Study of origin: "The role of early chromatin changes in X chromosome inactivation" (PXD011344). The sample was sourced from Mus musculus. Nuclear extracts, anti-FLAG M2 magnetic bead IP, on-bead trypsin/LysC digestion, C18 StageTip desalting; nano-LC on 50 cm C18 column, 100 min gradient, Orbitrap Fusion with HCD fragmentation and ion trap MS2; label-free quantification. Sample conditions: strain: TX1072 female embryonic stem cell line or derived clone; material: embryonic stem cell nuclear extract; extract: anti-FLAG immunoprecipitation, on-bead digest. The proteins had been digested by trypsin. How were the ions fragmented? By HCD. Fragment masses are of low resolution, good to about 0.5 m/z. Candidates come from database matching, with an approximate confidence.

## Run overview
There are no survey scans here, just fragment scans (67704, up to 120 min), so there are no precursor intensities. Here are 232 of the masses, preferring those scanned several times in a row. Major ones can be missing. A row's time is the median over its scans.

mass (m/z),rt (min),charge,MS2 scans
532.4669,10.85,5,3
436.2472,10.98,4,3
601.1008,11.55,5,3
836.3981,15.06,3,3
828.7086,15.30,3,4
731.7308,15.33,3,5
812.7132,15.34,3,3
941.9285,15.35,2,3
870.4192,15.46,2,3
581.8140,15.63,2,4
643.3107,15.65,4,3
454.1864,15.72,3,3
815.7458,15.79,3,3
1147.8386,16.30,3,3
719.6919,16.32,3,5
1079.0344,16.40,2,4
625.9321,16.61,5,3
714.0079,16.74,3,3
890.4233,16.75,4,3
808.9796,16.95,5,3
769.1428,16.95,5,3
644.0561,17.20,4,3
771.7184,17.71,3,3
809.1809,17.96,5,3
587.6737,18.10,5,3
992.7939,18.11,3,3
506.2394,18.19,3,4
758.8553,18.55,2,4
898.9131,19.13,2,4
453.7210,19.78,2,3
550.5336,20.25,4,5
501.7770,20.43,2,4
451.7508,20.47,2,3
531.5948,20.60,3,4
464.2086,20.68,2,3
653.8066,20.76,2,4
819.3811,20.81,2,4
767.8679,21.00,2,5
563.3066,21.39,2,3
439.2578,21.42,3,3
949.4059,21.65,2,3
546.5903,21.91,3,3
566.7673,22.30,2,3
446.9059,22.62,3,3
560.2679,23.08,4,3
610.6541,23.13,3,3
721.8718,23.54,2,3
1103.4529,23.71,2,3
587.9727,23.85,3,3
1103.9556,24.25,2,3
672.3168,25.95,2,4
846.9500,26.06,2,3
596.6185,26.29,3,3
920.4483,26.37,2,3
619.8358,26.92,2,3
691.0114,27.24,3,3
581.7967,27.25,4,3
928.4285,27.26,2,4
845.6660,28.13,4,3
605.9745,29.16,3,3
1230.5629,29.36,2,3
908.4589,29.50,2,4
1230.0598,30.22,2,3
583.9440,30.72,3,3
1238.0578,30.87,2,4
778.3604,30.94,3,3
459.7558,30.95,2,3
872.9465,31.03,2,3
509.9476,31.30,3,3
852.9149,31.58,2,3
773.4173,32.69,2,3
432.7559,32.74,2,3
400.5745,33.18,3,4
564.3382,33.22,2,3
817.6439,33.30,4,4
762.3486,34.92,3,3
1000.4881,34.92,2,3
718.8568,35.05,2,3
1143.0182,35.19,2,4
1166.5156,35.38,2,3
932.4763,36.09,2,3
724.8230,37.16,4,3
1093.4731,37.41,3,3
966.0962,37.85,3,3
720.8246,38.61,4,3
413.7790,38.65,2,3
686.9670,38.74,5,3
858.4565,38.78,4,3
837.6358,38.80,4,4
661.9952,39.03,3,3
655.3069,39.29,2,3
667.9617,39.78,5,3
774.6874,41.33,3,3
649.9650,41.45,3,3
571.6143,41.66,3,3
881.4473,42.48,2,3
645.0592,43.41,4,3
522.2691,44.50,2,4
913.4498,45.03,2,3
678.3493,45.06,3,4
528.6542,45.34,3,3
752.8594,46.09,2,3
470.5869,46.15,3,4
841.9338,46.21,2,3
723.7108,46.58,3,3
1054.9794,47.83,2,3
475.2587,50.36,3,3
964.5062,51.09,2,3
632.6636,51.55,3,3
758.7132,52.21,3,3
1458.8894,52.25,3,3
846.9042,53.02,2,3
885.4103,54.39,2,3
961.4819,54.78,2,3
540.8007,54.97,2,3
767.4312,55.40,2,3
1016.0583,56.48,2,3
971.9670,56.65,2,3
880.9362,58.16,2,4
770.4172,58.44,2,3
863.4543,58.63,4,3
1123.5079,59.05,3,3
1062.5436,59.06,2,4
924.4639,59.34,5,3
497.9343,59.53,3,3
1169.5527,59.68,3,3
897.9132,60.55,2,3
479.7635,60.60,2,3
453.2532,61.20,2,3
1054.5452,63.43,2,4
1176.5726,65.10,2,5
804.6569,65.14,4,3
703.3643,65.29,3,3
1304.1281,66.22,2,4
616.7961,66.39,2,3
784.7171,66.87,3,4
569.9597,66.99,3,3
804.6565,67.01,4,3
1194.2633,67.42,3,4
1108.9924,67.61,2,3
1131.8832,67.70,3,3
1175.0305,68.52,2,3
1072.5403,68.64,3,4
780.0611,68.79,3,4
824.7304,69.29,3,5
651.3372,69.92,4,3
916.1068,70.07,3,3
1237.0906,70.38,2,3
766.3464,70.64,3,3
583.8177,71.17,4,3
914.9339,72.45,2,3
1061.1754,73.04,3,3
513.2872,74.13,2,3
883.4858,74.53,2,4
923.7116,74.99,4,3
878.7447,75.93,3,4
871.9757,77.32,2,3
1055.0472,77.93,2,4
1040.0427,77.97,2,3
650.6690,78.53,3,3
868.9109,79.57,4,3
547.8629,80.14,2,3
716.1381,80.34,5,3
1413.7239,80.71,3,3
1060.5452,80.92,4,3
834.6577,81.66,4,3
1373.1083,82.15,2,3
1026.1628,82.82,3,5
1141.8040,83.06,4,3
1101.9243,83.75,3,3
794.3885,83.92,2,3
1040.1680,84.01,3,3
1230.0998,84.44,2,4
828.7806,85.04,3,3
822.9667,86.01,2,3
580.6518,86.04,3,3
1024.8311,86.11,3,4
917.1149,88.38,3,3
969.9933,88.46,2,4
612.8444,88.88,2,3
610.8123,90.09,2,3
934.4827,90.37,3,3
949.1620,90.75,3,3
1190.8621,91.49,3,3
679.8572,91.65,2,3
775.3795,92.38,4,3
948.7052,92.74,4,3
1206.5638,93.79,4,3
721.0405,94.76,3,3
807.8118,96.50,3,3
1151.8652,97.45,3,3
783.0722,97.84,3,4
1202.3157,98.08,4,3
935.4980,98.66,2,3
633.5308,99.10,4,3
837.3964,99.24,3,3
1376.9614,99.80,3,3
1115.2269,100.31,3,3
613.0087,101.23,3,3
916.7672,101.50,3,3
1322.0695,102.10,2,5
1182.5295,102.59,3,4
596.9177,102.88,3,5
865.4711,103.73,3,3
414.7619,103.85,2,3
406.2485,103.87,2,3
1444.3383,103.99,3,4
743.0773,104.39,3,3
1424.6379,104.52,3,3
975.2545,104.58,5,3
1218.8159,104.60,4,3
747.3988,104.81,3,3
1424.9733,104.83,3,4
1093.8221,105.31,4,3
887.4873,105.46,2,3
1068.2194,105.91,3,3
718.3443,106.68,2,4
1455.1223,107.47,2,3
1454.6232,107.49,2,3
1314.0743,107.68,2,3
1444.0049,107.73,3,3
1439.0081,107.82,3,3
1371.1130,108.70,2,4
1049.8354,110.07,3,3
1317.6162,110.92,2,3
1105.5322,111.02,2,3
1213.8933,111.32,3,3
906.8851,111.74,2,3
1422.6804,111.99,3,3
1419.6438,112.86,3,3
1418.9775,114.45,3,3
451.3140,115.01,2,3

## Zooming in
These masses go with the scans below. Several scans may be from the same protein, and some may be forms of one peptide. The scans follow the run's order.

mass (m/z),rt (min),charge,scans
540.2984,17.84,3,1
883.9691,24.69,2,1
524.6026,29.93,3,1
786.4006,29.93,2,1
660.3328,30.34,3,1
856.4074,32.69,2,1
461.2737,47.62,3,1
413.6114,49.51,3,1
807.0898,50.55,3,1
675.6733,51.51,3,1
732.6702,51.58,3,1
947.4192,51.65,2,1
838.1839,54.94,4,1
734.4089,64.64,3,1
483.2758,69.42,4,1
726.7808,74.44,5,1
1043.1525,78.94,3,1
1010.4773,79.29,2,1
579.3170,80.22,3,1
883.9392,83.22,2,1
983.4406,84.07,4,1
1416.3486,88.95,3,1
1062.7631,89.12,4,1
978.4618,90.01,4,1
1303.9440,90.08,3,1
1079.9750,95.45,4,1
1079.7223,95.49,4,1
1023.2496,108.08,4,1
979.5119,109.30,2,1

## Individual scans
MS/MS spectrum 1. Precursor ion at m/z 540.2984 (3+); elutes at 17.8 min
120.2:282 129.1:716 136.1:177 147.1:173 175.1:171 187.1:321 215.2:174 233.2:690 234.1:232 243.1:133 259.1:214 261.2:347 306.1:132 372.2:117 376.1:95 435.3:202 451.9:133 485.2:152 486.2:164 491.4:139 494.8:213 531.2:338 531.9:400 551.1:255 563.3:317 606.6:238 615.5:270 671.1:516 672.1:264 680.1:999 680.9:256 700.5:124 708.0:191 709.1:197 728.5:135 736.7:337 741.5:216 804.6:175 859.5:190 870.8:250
Assignment: FLEEIKNQDKLNK, 0.99
Identified fragments: 129.1 = y1-H2O | 147.1 = y1 | 233.2 = a2 | 243.1 = b2-H2O or y2-H2O | 261.2 = y2 or b2 | 551.1 = y9++ | 606.6 = y10-H2O++ | 615.5 = y10++ | 671.1 = b11-H2O++ or y11-H2O++ | 680.1 = y11++ or b11++ | 736.7 = y12++ | 859.5 = y7

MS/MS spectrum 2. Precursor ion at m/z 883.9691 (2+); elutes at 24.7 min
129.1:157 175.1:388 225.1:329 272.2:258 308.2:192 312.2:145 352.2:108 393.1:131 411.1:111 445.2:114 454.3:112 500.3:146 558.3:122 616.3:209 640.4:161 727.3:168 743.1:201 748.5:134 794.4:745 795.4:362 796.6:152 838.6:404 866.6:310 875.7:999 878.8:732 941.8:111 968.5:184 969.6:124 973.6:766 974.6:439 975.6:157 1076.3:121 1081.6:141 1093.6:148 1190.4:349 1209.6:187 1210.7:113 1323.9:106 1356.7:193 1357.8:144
Assignment: GIHPIRIADGYEQAAR, 0.90
Identified fragments: 175.1 = y1 | 308.2 = b3 | 445.2 = y4 | 500.3 = b5-H2O | 794.4 = y7 | 795.4 = y7 M+1 | 973.6 = b9 | 974.6 = b9 M+1 | 1093.6 = y10

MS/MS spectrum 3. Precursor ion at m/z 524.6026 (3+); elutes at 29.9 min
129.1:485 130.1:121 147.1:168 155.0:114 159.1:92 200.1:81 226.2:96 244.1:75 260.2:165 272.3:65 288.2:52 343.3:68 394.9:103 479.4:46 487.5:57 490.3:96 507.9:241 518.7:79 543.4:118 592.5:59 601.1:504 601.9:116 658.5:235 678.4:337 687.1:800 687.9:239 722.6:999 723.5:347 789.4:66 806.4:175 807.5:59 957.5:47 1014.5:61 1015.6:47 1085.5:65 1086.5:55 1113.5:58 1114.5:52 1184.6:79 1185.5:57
Assignment: GAAGDWGERANQVLK, 0.99
Identified fragments: 129.1 = b2 | 147.1 = y1 | 159.1 = Imm-W | 200.1 = b3 | 244.1 = y4++ | 260.2 = y2 | 479.4 = y8++ | 487.5 = y4 | 507.9 = y9++ | 518.7 = precursor-H2O+++ | 543.4 = b11++ | 601.1 = y10++ | 658.5 = y11++ | 687.1 = y12++ | 722.6 = y13++ | 957.5 = y8 | 1014.5 = y9 | 1015.6 = y9 M+1 | 1085.5 = b11 | 1086.5 = b11 M+1

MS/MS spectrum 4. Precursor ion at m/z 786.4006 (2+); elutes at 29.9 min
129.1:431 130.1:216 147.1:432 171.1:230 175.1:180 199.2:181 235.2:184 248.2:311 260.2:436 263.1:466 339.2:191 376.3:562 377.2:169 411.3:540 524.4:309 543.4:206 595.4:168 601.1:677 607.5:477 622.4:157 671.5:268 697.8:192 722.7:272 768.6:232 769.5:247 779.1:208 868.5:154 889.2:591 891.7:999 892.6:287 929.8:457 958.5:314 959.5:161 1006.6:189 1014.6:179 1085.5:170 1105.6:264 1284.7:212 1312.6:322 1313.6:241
The same neutral mass as scan 3, at another charge and at about the same time. Recurring here: that scan's b11, b11++, y1, y2, y9, y10++ and y13++.
Assignment: GAAGDWGERANQVLK, 0.99
Identified fragments: 129.1 = b2 or y1-H2O | 147.1 = y1 | 260.2 = y2 | 543.4 = b11++ | 601.1 = y10++ | 607.5 = b12++ | 722.7 = y13++ | 1014.6 = y9 | 1085.5 = b11 | 1284.7 = a13 | 1312.6 = b13 | 1313.6 = b13 M+1

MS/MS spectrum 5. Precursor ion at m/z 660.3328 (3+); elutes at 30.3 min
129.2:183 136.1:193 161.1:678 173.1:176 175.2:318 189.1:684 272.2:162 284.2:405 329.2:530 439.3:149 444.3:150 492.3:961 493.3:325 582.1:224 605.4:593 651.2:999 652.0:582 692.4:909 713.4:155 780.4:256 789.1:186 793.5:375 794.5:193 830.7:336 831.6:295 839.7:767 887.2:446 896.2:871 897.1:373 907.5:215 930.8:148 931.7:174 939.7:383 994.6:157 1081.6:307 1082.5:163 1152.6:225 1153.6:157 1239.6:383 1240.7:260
Assignment: TSLTSLHSASSNTSLYGPR, 0.99
Identified fragments: 136.1 = Imm-Y | 161.1 = a2 | 175.2 = y1 | 189.1 = b2 | 272.2 = y2 | 284.2 = b3-H2O | 329.2 = y3 | 492.3 = y4 | 605.4 = y5 | 692.4 = y6 | 780.4 = y15-NH3++ or y15-H2O++ | 789.1 = y15++ | 793.5 = y7 | 794.5 = y7 M+1 | 839.7 = y16++ | 896.2 = y17++ | 907.5 = y8 | 939.7 = y18++ | 994.6 = y9 | 1081.6 = y10 | 1082.5 = y10 M+1 | 1152.6 = y11 | 1153.6 = y11 M+1 | 1239.6 = y12 | 1240.7 = y12 M+1

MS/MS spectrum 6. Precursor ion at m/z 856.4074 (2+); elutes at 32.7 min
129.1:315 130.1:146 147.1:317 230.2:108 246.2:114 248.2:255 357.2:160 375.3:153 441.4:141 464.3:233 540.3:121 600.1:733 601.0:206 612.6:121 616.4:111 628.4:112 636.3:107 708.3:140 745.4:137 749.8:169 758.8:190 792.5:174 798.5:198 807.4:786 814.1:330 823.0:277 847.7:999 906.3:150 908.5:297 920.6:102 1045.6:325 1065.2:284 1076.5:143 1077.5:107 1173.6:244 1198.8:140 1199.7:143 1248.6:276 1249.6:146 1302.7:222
Assignment: GSSQREFNGLGDCLTK, 0.90
Identified fragments: 129.1 = y1-H2O | 147.1 = y1 | 230.2 = y2-H2O | 248.2 = y2 | 464.3 = y4 | 628.4 = b6-NH3 | 636.3 = y6 | 792.5 = b7 | 847.7 = precursor-H2O++ | 906.3 = b8 | 920.6 = y9 | 1076.5 = b10 | 1077.5 = b10 M+1 | 1248.6 = b12 | 1249.6 = b12 M+1

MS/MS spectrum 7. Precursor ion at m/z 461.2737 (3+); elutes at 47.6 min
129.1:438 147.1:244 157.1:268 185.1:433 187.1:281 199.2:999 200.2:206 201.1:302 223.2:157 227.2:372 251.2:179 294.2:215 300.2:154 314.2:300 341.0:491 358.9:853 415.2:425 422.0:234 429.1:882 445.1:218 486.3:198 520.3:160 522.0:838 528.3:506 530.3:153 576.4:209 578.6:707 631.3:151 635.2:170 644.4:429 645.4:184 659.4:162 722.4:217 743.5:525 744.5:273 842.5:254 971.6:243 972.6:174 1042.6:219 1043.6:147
Assignment: unidentified

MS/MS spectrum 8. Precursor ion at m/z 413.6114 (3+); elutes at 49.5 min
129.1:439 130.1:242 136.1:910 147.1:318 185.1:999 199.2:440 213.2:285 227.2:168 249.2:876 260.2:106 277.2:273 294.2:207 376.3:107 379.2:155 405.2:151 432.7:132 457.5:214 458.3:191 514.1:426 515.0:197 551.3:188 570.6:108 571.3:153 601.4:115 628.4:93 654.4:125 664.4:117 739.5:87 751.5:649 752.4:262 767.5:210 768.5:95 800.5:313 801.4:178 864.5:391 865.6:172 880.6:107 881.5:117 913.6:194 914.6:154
Assignment: VLLLADRVVIK, 0.99
Identified fragments: 129.1 = y1-H2O | 147.1 = y1 | 185.1 = a2 | 213.2 = b2 | 260.2 = y2 | 457.5 = y8++ | 458.3 = y4 | 514.1 = y9++ | 570.6 = y10++ | 800.5 = y7 | 801.4 = y7 M+1 | 880.6 = b8 | 913.6 = y8

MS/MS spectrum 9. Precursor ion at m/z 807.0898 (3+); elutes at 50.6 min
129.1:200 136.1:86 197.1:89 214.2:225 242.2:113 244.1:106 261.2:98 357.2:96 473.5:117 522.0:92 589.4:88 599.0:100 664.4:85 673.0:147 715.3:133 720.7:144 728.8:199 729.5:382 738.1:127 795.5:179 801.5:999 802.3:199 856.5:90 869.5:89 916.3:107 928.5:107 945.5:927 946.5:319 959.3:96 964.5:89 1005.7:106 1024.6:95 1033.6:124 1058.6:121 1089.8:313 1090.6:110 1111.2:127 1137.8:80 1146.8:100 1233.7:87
Assignment: QLSENRKPFNFLPMQINTNK, 0.90
Identified fragments: 129.1 = y1-H2O | 214.2 = a2 | 242.2 = b2 | 244.1 = y2-NH3 | 261.2 = y2 | 473.5 = y8++ | 589.4 = y5 | 599.0 = b10-H2O++ | 738.1 = b12++ | 801.5 = precursor-H2O+++ | 856.5 = b7 | 916.3 = b15++ | 928.5 = y8-NH3 | 945.5 = y8 | 946.5 = y8 M+1 | 1058.6 = y9 | 1089.8 = y18++

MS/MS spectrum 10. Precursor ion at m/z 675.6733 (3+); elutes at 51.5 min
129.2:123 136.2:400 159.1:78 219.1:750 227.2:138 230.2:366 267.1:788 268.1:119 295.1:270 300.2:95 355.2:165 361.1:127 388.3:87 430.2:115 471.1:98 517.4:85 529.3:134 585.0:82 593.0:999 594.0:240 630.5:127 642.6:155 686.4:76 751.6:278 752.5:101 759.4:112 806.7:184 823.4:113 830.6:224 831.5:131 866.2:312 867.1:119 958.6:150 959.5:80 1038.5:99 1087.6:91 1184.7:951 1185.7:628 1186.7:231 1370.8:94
Assignment: YMTQMSVPEQAELEKLK, 0.99
Identified fragments: 129.2 = y1-H2O | 136.2 = Imm-Y | 267.1 = a2 | 295.1 = b2 | 388.3 = y3 | 517.4 = y4 | 593.0 = y10++ | 630.5 = y5 | 642.6 = y11++ | 751.6 = y13++ | 759.4 = y6 | 806.7 = y14-H2O++ | 823.4 = b7-H2O | 830.6 = y7 | 831.5 = y7 M+1 | 866.2 = y15++ | 958.6 = y8 | 959.5 = y8 M+1 | 1087.6 = y9 | 1184.7 = y10 | 1185.7 = y10 M+1 | 1370.8 = y12

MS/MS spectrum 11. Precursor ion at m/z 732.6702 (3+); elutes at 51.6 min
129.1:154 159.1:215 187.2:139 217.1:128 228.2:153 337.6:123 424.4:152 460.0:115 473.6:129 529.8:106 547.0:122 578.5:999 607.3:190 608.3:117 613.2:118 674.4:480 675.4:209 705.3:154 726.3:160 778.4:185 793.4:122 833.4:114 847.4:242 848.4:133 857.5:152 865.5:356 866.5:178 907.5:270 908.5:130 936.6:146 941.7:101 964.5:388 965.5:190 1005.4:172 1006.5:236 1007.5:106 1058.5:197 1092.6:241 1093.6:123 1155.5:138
Assignment: GSYRGGSISVQVNSVKFDS[Phospho]E, 0.85; or none of these, 0.15
Identified fragments: 217.1 = y2-H3PO4 | 547.0 = b11++ | 578.5 = b6 | 607.3 = y5-H3PO4 | 705.3 = y5 | 778.4 = b8 | 793.4 = y7-H3PO4 | 847.4 = b9-H2O | 865.5 = b9 | 866.5 = b9 M+1 | 907.5 = y8-H3PO4 | 908.5 = y8-H3PO4 M+1 | 941.7 = b18++ | 964.5 = b10 | 965.5 = b10 M+1 | 1005.4 = y8 | 1006.5 = y9-H3PO4 | 1007.5 = y9-H3PO4 M+1 | 1092.6 = b11 | 1093.6 = b11 M+1

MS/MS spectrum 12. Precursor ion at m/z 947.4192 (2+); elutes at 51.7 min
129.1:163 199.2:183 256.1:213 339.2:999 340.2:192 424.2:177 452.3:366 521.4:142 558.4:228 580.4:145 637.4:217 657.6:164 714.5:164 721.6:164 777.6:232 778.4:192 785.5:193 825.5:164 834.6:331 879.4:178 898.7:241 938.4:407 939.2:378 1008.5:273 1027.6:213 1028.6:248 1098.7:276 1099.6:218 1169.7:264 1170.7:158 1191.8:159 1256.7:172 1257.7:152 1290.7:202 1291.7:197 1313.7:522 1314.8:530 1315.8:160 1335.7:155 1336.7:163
Assignment: LIGPTCDSVEDDMNASAR, 0.60; or none of these, 0.40
Identified fragments: 199.2 = a2 | 256.1 = a3 | 825.5 = y16-H2O++ | 834.6 = y16++ | 879.4 = y8 | 938.4 = precursor-H2O++ | 1008.5 = y9

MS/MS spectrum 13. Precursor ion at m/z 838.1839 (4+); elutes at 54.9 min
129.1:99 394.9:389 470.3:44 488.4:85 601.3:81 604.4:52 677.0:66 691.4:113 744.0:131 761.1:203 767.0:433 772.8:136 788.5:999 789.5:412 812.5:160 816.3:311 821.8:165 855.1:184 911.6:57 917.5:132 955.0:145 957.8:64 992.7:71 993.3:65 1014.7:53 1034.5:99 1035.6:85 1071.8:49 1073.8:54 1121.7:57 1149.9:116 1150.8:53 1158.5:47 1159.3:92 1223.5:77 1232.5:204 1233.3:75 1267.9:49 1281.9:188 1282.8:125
Assignment: MDKLLGELHNLRDQHLNNSSFVPSTSLQR, 0.99
Identified fragments: 470.3 = b4-H2O | 488.4 = b4 | 601.3 = b5 | 604.4 = y5 | 677.0 = b17+++ | 691.4 = y6 | 744.0 = b19+++ | 772.8 = b20+++ | 788.5 = y7 | 789.5 = y7 M+1 | 821.8 = b21+++ | 855.1 = b22+++ or y22+++ | 917.5 = y24+++ | 955.0 = y25+++ | 957.8 = b16++ | 992.7 = y26+++ | 1014.7 = b17++ | 1034.5 = y9 | 1071.8 = b18++ | 1073.8 = y28+++ | 1121.7 = y10 | 1149.9 = b20-H2O++ | 1158.5 = b20++ | 1232.5 = b21++ | 1281.9 = b22++

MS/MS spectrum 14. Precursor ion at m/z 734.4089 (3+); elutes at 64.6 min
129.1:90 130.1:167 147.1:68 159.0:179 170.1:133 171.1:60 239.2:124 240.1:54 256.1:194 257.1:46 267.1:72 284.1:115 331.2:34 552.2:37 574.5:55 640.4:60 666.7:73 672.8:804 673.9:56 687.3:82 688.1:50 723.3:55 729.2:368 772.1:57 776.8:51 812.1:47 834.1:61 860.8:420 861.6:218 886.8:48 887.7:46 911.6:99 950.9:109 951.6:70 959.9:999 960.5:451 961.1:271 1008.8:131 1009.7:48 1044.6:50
Assignment: WPPTPAPRPSTSLGNPLTALK, 0.90
Identified fragments: 129.1 = y1-H2O | 130.1 = y1-NH3 | 147.1 = y1 | 159.0 = Imm-W | 256.1 = a2 | 284.1 = b2 | 331.2 = y3 | 672.8 = y20+++ | 723.3 = b14++ | 776.8 = y15++ | 812.1 = y16++ | 860.8 = y17++ | 950.9 = y19-H2O++ or y19-NH3++ | 959.9 = y19++

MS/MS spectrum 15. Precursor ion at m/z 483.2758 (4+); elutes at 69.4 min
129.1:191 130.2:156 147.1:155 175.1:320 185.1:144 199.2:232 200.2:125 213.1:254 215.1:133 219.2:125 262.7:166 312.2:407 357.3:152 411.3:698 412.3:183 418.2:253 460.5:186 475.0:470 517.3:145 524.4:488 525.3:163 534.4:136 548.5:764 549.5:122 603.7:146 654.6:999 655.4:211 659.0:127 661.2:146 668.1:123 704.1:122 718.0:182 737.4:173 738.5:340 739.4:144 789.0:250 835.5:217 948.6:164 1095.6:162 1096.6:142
Assignment: HWIRLEIFPDVLVHR, 0.99
Identified fragments: 175.1 = y1 | 219.2 = b3++ | 262.7 = y4++ | 312.2 = y2 | 411.3 = y3 | 412.3 = y3 M+1 | 418.2 = y7++ or b6++ | 475.0 = b7++ | 524.4 = y4 | 525.3 = y4 M+1 | 548.5 = y9++ or b8++ | 654.6 = b10++ | 704.1 = b11++ | 738.5 = y6 | 739.4 = y6 M+1 | 835.5 = b6 or y7 | 948.6 = b7 | 1095.6 = b8 or y9

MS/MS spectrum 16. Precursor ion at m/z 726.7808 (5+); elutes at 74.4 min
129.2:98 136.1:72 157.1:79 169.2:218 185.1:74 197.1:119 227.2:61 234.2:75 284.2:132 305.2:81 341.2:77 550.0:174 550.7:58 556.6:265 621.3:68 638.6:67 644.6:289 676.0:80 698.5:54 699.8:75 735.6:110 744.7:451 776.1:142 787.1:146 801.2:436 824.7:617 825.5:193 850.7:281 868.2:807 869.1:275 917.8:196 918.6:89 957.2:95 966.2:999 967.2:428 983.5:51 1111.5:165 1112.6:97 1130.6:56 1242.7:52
Assignment: IGTSPLKEDKEAFAIVPVSPAEVRDLDFANDASK, 0.90
Identified fragments: 129.2 = y1-H2O | 234.2 = y2 | 305.2 = y3 | 341.2 = b4-H2O | 644.6 = y18+++ | 676.0 = y12++ | 744.7 = b14++ | 776.1 = y14++ | 801.2 = b15++ | 824.7 = y15++ | 850.7 = b16++ | 868.2 = y16++ | 917.8 = y17++ | 957.2 = y18-H2O++ | 966.2 = y18++

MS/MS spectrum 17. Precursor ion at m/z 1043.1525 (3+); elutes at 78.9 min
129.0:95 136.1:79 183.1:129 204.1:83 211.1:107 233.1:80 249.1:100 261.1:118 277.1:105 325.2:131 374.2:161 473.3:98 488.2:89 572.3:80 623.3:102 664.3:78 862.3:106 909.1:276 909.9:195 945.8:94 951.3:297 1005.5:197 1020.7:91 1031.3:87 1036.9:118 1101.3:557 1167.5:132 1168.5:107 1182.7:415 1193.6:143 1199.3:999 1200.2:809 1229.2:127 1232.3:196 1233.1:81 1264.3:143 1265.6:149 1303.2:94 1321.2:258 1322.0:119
Assignment: FEPLNYYPSEYAEIDKYPDESPYIGK, 0.90
Identified fragments: 129.0 = y1-H2O | 136.1 = Imm-Y | 204.1 = y2 | 249.1 = a2 | 277.1 = b2 | 374.2 = b3 | 664.3 = y6 | 951.3 = y24+++ | 1005.5 = y9 | 1101.3 = y19++ | 1182.7 = y20++ | 1264.3 = y21++ | 1321.2 = y22++

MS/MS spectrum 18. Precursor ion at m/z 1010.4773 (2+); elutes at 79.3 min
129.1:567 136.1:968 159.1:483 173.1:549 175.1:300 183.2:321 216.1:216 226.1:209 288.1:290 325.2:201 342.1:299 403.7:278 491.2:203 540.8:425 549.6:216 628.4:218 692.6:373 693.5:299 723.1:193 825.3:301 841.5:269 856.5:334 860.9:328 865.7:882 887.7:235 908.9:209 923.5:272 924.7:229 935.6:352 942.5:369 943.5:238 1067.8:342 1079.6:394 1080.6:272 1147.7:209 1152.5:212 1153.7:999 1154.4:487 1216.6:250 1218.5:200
Assignment: KLEEEEEAEETRNQER picked at isotope +1, 0.30; or ESEASTPTATEAEALGGELR picked at isotope +1, 0.20; or none of these, 0.50
Identified fragments, assuming the first: 175.1 = y1 | 825.3 = y13++ | 887.7 = b7 | 1216.6 = b10

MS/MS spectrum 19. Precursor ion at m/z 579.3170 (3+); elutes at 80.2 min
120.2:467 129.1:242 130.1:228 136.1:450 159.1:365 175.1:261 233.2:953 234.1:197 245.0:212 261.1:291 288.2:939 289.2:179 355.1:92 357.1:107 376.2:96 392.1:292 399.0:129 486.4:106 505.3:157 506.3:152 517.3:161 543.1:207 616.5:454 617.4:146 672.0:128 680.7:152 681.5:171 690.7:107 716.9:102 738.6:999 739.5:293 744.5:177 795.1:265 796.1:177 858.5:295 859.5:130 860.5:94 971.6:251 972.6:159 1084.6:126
Assignment: FLDEFLLNKVNDLR, 0.99
Identified fragments: 120.2 = Imm-F | 175.1 = y1 | 233.2 = a2 | 261.1 = b2 | 288.2 = y2 | 376.2 = b3 | 486.4 = y8++ | 505.3 = b4 | 517.3 = y4 | 543.1 = y9++ | 616.5 = y10++ | 672.0 = y11-H2O++ | 738.6 = y12++ | 744.5 = y6 | 795.1 = y13++ | 858.5 = y7 | 859.5 = y7 M+1 | 971.6 = y8 | 972.6 = y8 M+1 | 1084.6 = y9

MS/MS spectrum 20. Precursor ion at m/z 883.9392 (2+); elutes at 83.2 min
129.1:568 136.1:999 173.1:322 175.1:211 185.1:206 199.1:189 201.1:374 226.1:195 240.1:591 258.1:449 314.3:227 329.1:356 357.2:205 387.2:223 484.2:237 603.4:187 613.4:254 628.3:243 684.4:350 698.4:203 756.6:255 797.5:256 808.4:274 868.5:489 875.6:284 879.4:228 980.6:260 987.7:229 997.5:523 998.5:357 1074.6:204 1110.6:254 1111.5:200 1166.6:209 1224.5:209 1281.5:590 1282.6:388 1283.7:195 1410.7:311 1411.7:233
Assignment: VTGVEGNLEALAEYACK, 0.99
Identified fragments: 129.1 = y1-H2O | 136.1 = Imm-Y | 173.1 = a2 | 201.1 = b2 | 240.1 = b3-H2O | 258.1 = b3 | 357.2 = b4 | 484.2 = y4 | 613.4 = y5 | 684.4 = y6 | 797.5 = y7 | 868.5 = y8 | 980.6 = y9-NH3 | 997.5 = y9 | 998.5 = y9 M+1 | 1110.6 = y10 | 1111.5 = y10 M+1 | 1224.5 = y11 | 1281.5 = y12 | 1282.6 = y12 M+1 | 1283.7 = b13 | 1410.7 = y13 | 1411.7 = y13 M+1

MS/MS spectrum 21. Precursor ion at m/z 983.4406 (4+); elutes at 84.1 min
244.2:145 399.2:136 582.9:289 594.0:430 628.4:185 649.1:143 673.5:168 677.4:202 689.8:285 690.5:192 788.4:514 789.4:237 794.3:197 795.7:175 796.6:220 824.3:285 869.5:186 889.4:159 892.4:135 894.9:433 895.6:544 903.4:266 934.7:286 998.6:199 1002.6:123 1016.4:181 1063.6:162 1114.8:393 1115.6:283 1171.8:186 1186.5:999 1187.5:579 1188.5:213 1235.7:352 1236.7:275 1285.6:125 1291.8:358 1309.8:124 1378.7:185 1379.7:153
Assignment: HLATGHYLAAEVDPDFEEECLEFQPSVDPDQDASR, 0.90
Identified fragments: 244.2 = y2-H2O | 582.9 = b11++ | 594.0 = y11++ | 689.8 = b13++ | 788.4 = y7 | 789.4 = y7 M+1 | 824.3 = b22+++ | 869.5 = b16++ | 903.4 = y8 | 998.6 = b18++ | 1002.6 = y9 | 1114.8 = b20++ | 1186.5 = y11 | 1187.5 = y11 M+1 | 1235.7 = b22++ | 1378.7 = b13 | 1379.7 = b13 M+1

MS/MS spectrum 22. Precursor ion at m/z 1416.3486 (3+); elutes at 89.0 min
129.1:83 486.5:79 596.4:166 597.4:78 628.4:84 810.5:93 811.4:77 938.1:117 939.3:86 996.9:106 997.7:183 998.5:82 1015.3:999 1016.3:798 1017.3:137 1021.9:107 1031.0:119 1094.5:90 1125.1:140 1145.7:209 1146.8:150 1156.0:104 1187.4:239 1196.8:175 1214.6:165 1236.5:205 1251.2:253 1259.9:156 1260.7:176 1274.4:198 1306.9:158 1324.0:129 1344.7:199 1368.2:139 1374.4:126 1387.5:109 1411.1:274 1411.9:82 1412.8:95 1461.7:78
Assignment: TSLGPNGLDKMMVDKDGDVTITNDGATILSMMDVDHQIAK, 0.90
Identified fragments: 129.1 = y1-H2O | 596.4 = y5 | 597.4 = y5 M+1 | 810.5 = y7 | 938.1 = b18++ | 1015.3 = b30-NH3+++ or b30-H2O+++ | 1094.5 = b21++ | 1187.4 = y10 | 1259.9 = b24++ | 1274.4 = y11 | 1324.0 = b26++ | 1344.7 = b13 | 1374.4 = b27++ | 1387.5 = y12

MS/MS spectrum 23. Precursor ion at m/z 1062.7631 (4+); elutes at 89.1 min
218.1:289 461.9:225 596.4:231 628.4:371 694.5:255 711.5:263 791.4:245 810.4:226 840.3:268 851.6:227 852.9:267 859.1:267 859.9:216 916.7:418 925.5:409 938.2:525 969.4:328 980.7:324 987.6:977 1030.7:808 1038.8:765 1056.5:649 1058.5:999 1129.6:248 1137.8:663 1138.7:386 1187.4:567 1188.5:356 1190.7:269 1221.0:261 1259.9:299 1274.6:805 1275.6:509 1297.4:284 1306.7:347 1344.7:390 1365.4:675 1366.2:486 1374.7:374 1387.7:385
Against scan 22, the neutral mass is about 1.00 Da heavier. The peaks in common include that scan's b24++, b27++, y5, y7, y11 and y12.
Assignment: TSLGPN[Deamidated]GLDKMMVDKDGDVTITNDGATILSMMDVDHQIAK, 0.60; or TSLGPNGLDKMMVDKDGDVTITN[Deamidated]DGATILSMMDVDHQIAK, 0.10; or TSLGPNGLDKMMVDKDGDVTITNDGATILSMMDVDHQIAK picked at isotope +1, 0.05; or none of these, 0.25
Identified fragments, assuming the first: 218.1 = y2 | 596.4 = y5 | 628.4 = b7 | 694.5 = y12++ | 711.5 = y6 | 810.4 = y7 | 852.9 = b16++ | 925.5 = y8 | 1030.7 = y19++ | 1038.8 = b20++ | 1056.5 = y9 | 1058.5 = precursor-H2O++++ | 1137.8 = y21++ | 1187.4 = y22++ | 1221.0 = y34-H2O+++ or y34-NH3+++ | 1259.9 = b24++ | 1274.6 = y11 | 1275.6 = y11 M+1 | 1297.4 = y36+++ | 1306.7 = b37+++ | 1344.7 = b38+++ | 1374.7 = b27++ | 1387.7 = y12

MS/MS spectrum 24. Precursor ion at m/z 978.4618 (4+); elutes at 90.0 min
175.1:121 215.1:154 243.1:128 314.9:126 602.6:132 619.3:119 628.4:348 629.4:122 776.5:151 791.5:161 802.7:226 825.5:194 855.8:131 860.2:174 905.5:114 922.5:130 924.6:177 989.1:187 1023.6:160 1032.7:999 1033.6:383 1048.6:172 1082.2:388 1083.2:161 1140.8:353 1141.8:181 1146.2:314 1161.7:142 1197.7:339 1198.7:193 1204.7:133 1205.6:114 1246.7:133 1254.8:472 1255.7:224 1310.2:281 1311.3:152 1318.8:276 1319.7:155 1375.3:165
Assignment: ELFASALSNDLLQNCQVSEEDGRGEPAMESSQIVSR picked at isotope +1, 0.85; or none of these, 0.15
Identified fragments: 175.1 = y1 | 215.1 = a2 | 243.1 = b2 | 619.3 = b6 | 776.5 = y7 | 791.5 = a8 | 802.7 = y15++ | 860.2 = y16++ | 905.5 = y8 | 924.6 = y17++ | 989.1 = y18++ | 1032.7 = y19++ | 1048.6 = b10 | 1082.2 = y20++ | 1146.2 = y21++ | 1161.7 = b11 | 1197.7 = y22++ | 1204.7 = y11 | 1205.6 = y11 M+1 | 1246.7 = a12 | 1254.8 = y23++ | 1318.8 = y24++ | 1375.3 = y25++

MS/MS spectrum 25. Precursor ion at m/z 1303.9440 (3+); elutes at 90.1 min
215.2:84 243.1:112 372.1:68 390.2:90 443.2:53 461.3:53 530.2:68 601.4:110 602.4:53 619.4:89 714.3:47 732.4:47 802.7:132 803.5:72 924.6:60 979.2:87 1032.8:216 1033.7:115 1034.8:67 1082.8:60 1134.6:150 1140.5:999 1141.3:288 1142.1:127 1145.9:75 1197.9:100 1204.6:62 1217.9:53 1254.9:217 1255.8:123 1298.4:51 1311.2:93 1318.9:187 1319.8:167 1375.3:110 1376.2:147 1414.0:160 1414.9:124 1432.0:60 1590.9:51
Assignment: ELFASALSNDLLQNCQVSEEDGRGEPAMESSQIVSR, 0.90
Identified fragments: 215.2 = a2 | 243.1 = b2 | 372.1 = b3-H2O | 390.2 = b3 | 443.2 = b4-H2O | 461.3 = b4 | 530.2 = b5-H2O | 601.4 = b6-H2O | 619.4 = b6 | 714.3 = b7-H2O | 732.4 = b7 | 802.7 = y15++ | 924.6 = y17++ | 1032.8 = y19++ | 1145.9 = y21++ | 1197.9 = y22++ | 1204.6 = y11 | 1254.9 = y23++ | 1318.9 = y24++ | 1375.3 = y25++ | 1432.0 = y26++

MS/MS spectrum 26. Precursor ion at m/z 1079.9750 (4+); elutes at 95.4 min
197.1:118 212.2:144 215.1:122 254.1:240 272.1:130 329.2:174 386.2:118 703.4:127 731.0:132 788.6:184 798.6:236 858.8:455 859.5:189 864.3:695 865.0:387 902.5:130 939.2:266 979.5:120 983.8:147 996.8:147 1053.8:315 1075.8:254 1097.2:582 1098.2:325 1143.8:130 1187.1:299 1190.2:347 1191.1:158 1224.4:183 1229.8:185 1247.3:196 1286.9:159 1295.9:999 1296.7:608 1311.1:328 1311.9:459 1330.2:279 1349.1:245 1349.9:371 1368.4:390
Assignment: unassigned

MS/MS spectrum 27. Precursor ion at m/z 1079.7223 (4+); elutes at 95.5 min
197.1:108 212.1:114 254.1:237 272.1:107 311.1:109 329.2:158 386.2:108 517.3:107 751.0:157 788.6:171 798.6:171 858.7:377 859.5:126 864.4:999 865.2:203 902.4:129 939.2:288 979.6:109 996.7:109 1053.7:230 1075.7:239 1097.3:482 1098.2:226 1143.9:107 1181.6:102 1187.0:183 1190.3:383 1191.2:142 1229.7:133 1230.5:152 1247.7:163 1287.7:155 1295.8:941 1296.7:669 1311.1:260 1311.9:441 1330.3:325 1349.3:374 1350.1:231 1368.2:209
Assignment: [Acetyl]-ATGGGPFEEVMHDQDLPNWSNDSVDDRLNNMEWGGQQK, 0.90
Identified fragments: 197.1 = b2-H2O | 254.1 = b3-H2O | 272.1 = b3 | 311.1 = b4-H2O | 329.2 = b4 | 386.2 = b5 or y3-NH3 | 517.3 = y5 | 788.6 = y13++ | 939.2 = y16++ | 996.7 = y17++ | 1053.7 = y18++ or b19-H2O++ | 1097.3 = y19++ | 1143.9 = y29+++ | 1187.0 = y30+++ | 1190.3 = y20++ | 1229.7 = y31+++ | 1295.8 = y22++ | 1311.1 = y33+++ | 1330.3 = y34+++ | 1349.3 = y35+++ | 1368.2 = y36+++

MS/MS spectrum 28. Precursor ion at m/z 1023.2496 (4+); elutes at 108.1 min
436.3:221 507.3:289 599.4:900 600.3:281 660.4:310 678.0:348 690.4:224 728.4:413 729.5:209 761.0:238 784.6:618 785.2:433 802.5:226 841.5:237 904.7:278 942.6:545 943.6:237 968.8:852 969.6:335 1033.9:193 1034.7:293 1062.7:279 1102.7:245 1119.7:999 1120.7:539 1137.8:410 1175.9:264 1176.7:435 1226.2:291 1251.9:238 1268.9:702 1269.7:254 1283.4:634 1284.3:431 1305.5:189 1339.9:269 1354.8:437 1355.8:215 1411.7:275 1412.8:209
Assignment: unknown

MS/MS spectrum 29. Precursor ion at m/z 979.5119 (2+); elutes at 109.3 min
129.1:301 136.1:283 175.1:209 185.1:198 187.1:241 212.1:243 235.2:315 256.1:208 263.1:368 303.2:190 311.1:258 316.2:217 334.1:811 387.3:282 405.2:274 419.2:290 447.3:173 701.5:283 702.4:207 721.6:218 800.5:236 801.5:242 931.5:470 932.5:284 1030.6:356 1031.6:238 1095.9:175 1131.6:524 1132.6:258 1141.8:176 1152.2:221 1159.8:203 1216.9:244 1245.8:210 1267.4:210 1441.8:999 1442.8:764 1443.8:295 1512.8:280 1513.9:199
Assignment: unidentified

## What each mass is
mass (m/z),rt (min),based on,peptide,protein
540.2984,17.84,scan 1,FLEEIKNQDKLNK,Cntrl
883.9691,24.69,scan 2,GIHPIRIADGYEQAAR,Cct5
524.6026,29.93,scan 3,GAAGDWGERANQVLK,Nolc1
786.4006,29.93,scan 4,GAAGDWGERANQVLK,Nolc1
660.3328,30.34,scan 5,TSLTSLHSASSNTSLYGPR,Shkbp1
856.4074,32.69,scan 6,GSSQREFNGLGDCLTK,Slc25a4
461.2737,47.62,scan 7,unknown,-
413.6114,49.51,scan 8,VLLLADRVVIK,Ctnnal1
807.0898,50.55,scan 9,QLSENRKPFNFLPMQINTNK,Pcm1
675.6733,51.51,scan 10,YMTQMSVPEQAELEKLK,Pcm1
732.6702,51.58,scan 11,GSYRGGSISVQVNSVKFDS[Phospho]E,Nolc1
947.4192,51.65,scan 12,LIGPTCDSVEDDMNASAR (uncertain),"Herc2, if the peptide is right"
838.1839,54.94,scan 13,MDKLLGELHNLRDQHLNNSSFVPSTSLQR,Pcm1
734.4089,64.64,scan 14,WPPTPAPRPSTSLGNPLTALK,Shkbp1
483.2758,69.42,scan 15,HWIRLEIFPDVLVHR,Herc2
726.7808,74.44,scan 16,IGTSPLKEDKEAFAIVPVSPAEVRDLDFANDASK,Itpr1
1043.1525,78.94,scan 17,FEPLNYYPSEYAEIDKYPDESPYIGK,Cntrl
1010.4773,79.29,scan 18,KLEEEEEAEETRNQER picked at isotope +1 (only a guess),-
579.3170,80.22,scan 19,FLDEFLLNKVNDLR,Myo9b
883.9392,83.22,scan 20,VTGVEGNLEALAEYACK,Ctnnal1
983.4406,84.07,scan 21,HLATGHYLAAEVDPDFEEECLEFQPSVDPDQDASR,Itpr1
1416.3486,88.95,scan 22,TSLGPNGLDKMMVDKDGDVTITNDGATILSMMDVDHQIAK,Cct5
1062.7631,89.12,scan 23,TSLGPN[Deamidated]GLDKMMVDKDGDVTITNDGATILSMMDVDHQIAK (uncertain),"Cct5, if the peptide is right"
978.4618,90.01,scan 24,ELFASALSNDLLQNCQVSEEDGRGEPAMESSQIVSR picked at isotope +1,Pcm1
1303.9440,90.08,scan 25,ELFASALSNDLLQNCQVSEEDGRGEPAMESSQIVSR,Pcm1
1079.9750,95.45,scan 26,unknown,-
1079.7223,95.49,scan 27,[Acetyl]-ATGGGPFEEVMHDQDLPNWSNDSVDDRLNNMEWGGQQK,Pcm1
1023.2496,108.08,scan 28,unknown,-
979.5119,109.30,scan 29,unknown,-

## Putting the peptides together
- Scans 1 and 17: 2 peptides of Centriolin (Cntrl, A2AL36). These scans cover residues 296-308 and 365-390 of its 2334 residues.
- Scans 2 and 22: 2 peptides of T-complex protein 1 subunit epsilon (Cct5, P80316). These scans cover residues 50-89 and 127-142 of its 541 residues. Scan 23 may belong here too.
- Scans 3, 4 and 11: 2 peptides of Nucleolar and coiled-body phosphoprotein 1 (Nolc1, E9Q5C9). These scans cover residues 652-666 and 683-702 of its 702 residues.
- Scans 5 and 14: 2 peptides of SH3KBP1-binding protein 1 (Shkbp1, Q6P7W2). These scans cover residues 624-642 and 676-696 of its 704 residues.
- Scans 8 and 20: 2 peptides of Alpha-catulin (Ctnnal1, O88327). These scans cover residues 154-164 and 422-438 of its 731 residues.
- Scans 9, 10, 13, 24, 25 and 27: 5 peptides of Pericentriolar material 1 protein (Pcm1, Q9R0L6). These scans cover residues 2-39, 88-104, 133-152, 173-208 and 410-438 of its 2025 residues.
- Scans 16 and 21: 2 peptides of Inositol 1,4,5-trisphosphate-gated calcium channel ITPR1 (Itpr1, P11881). These scans cover residues 307-341 and 418-451 of its 2749 residues.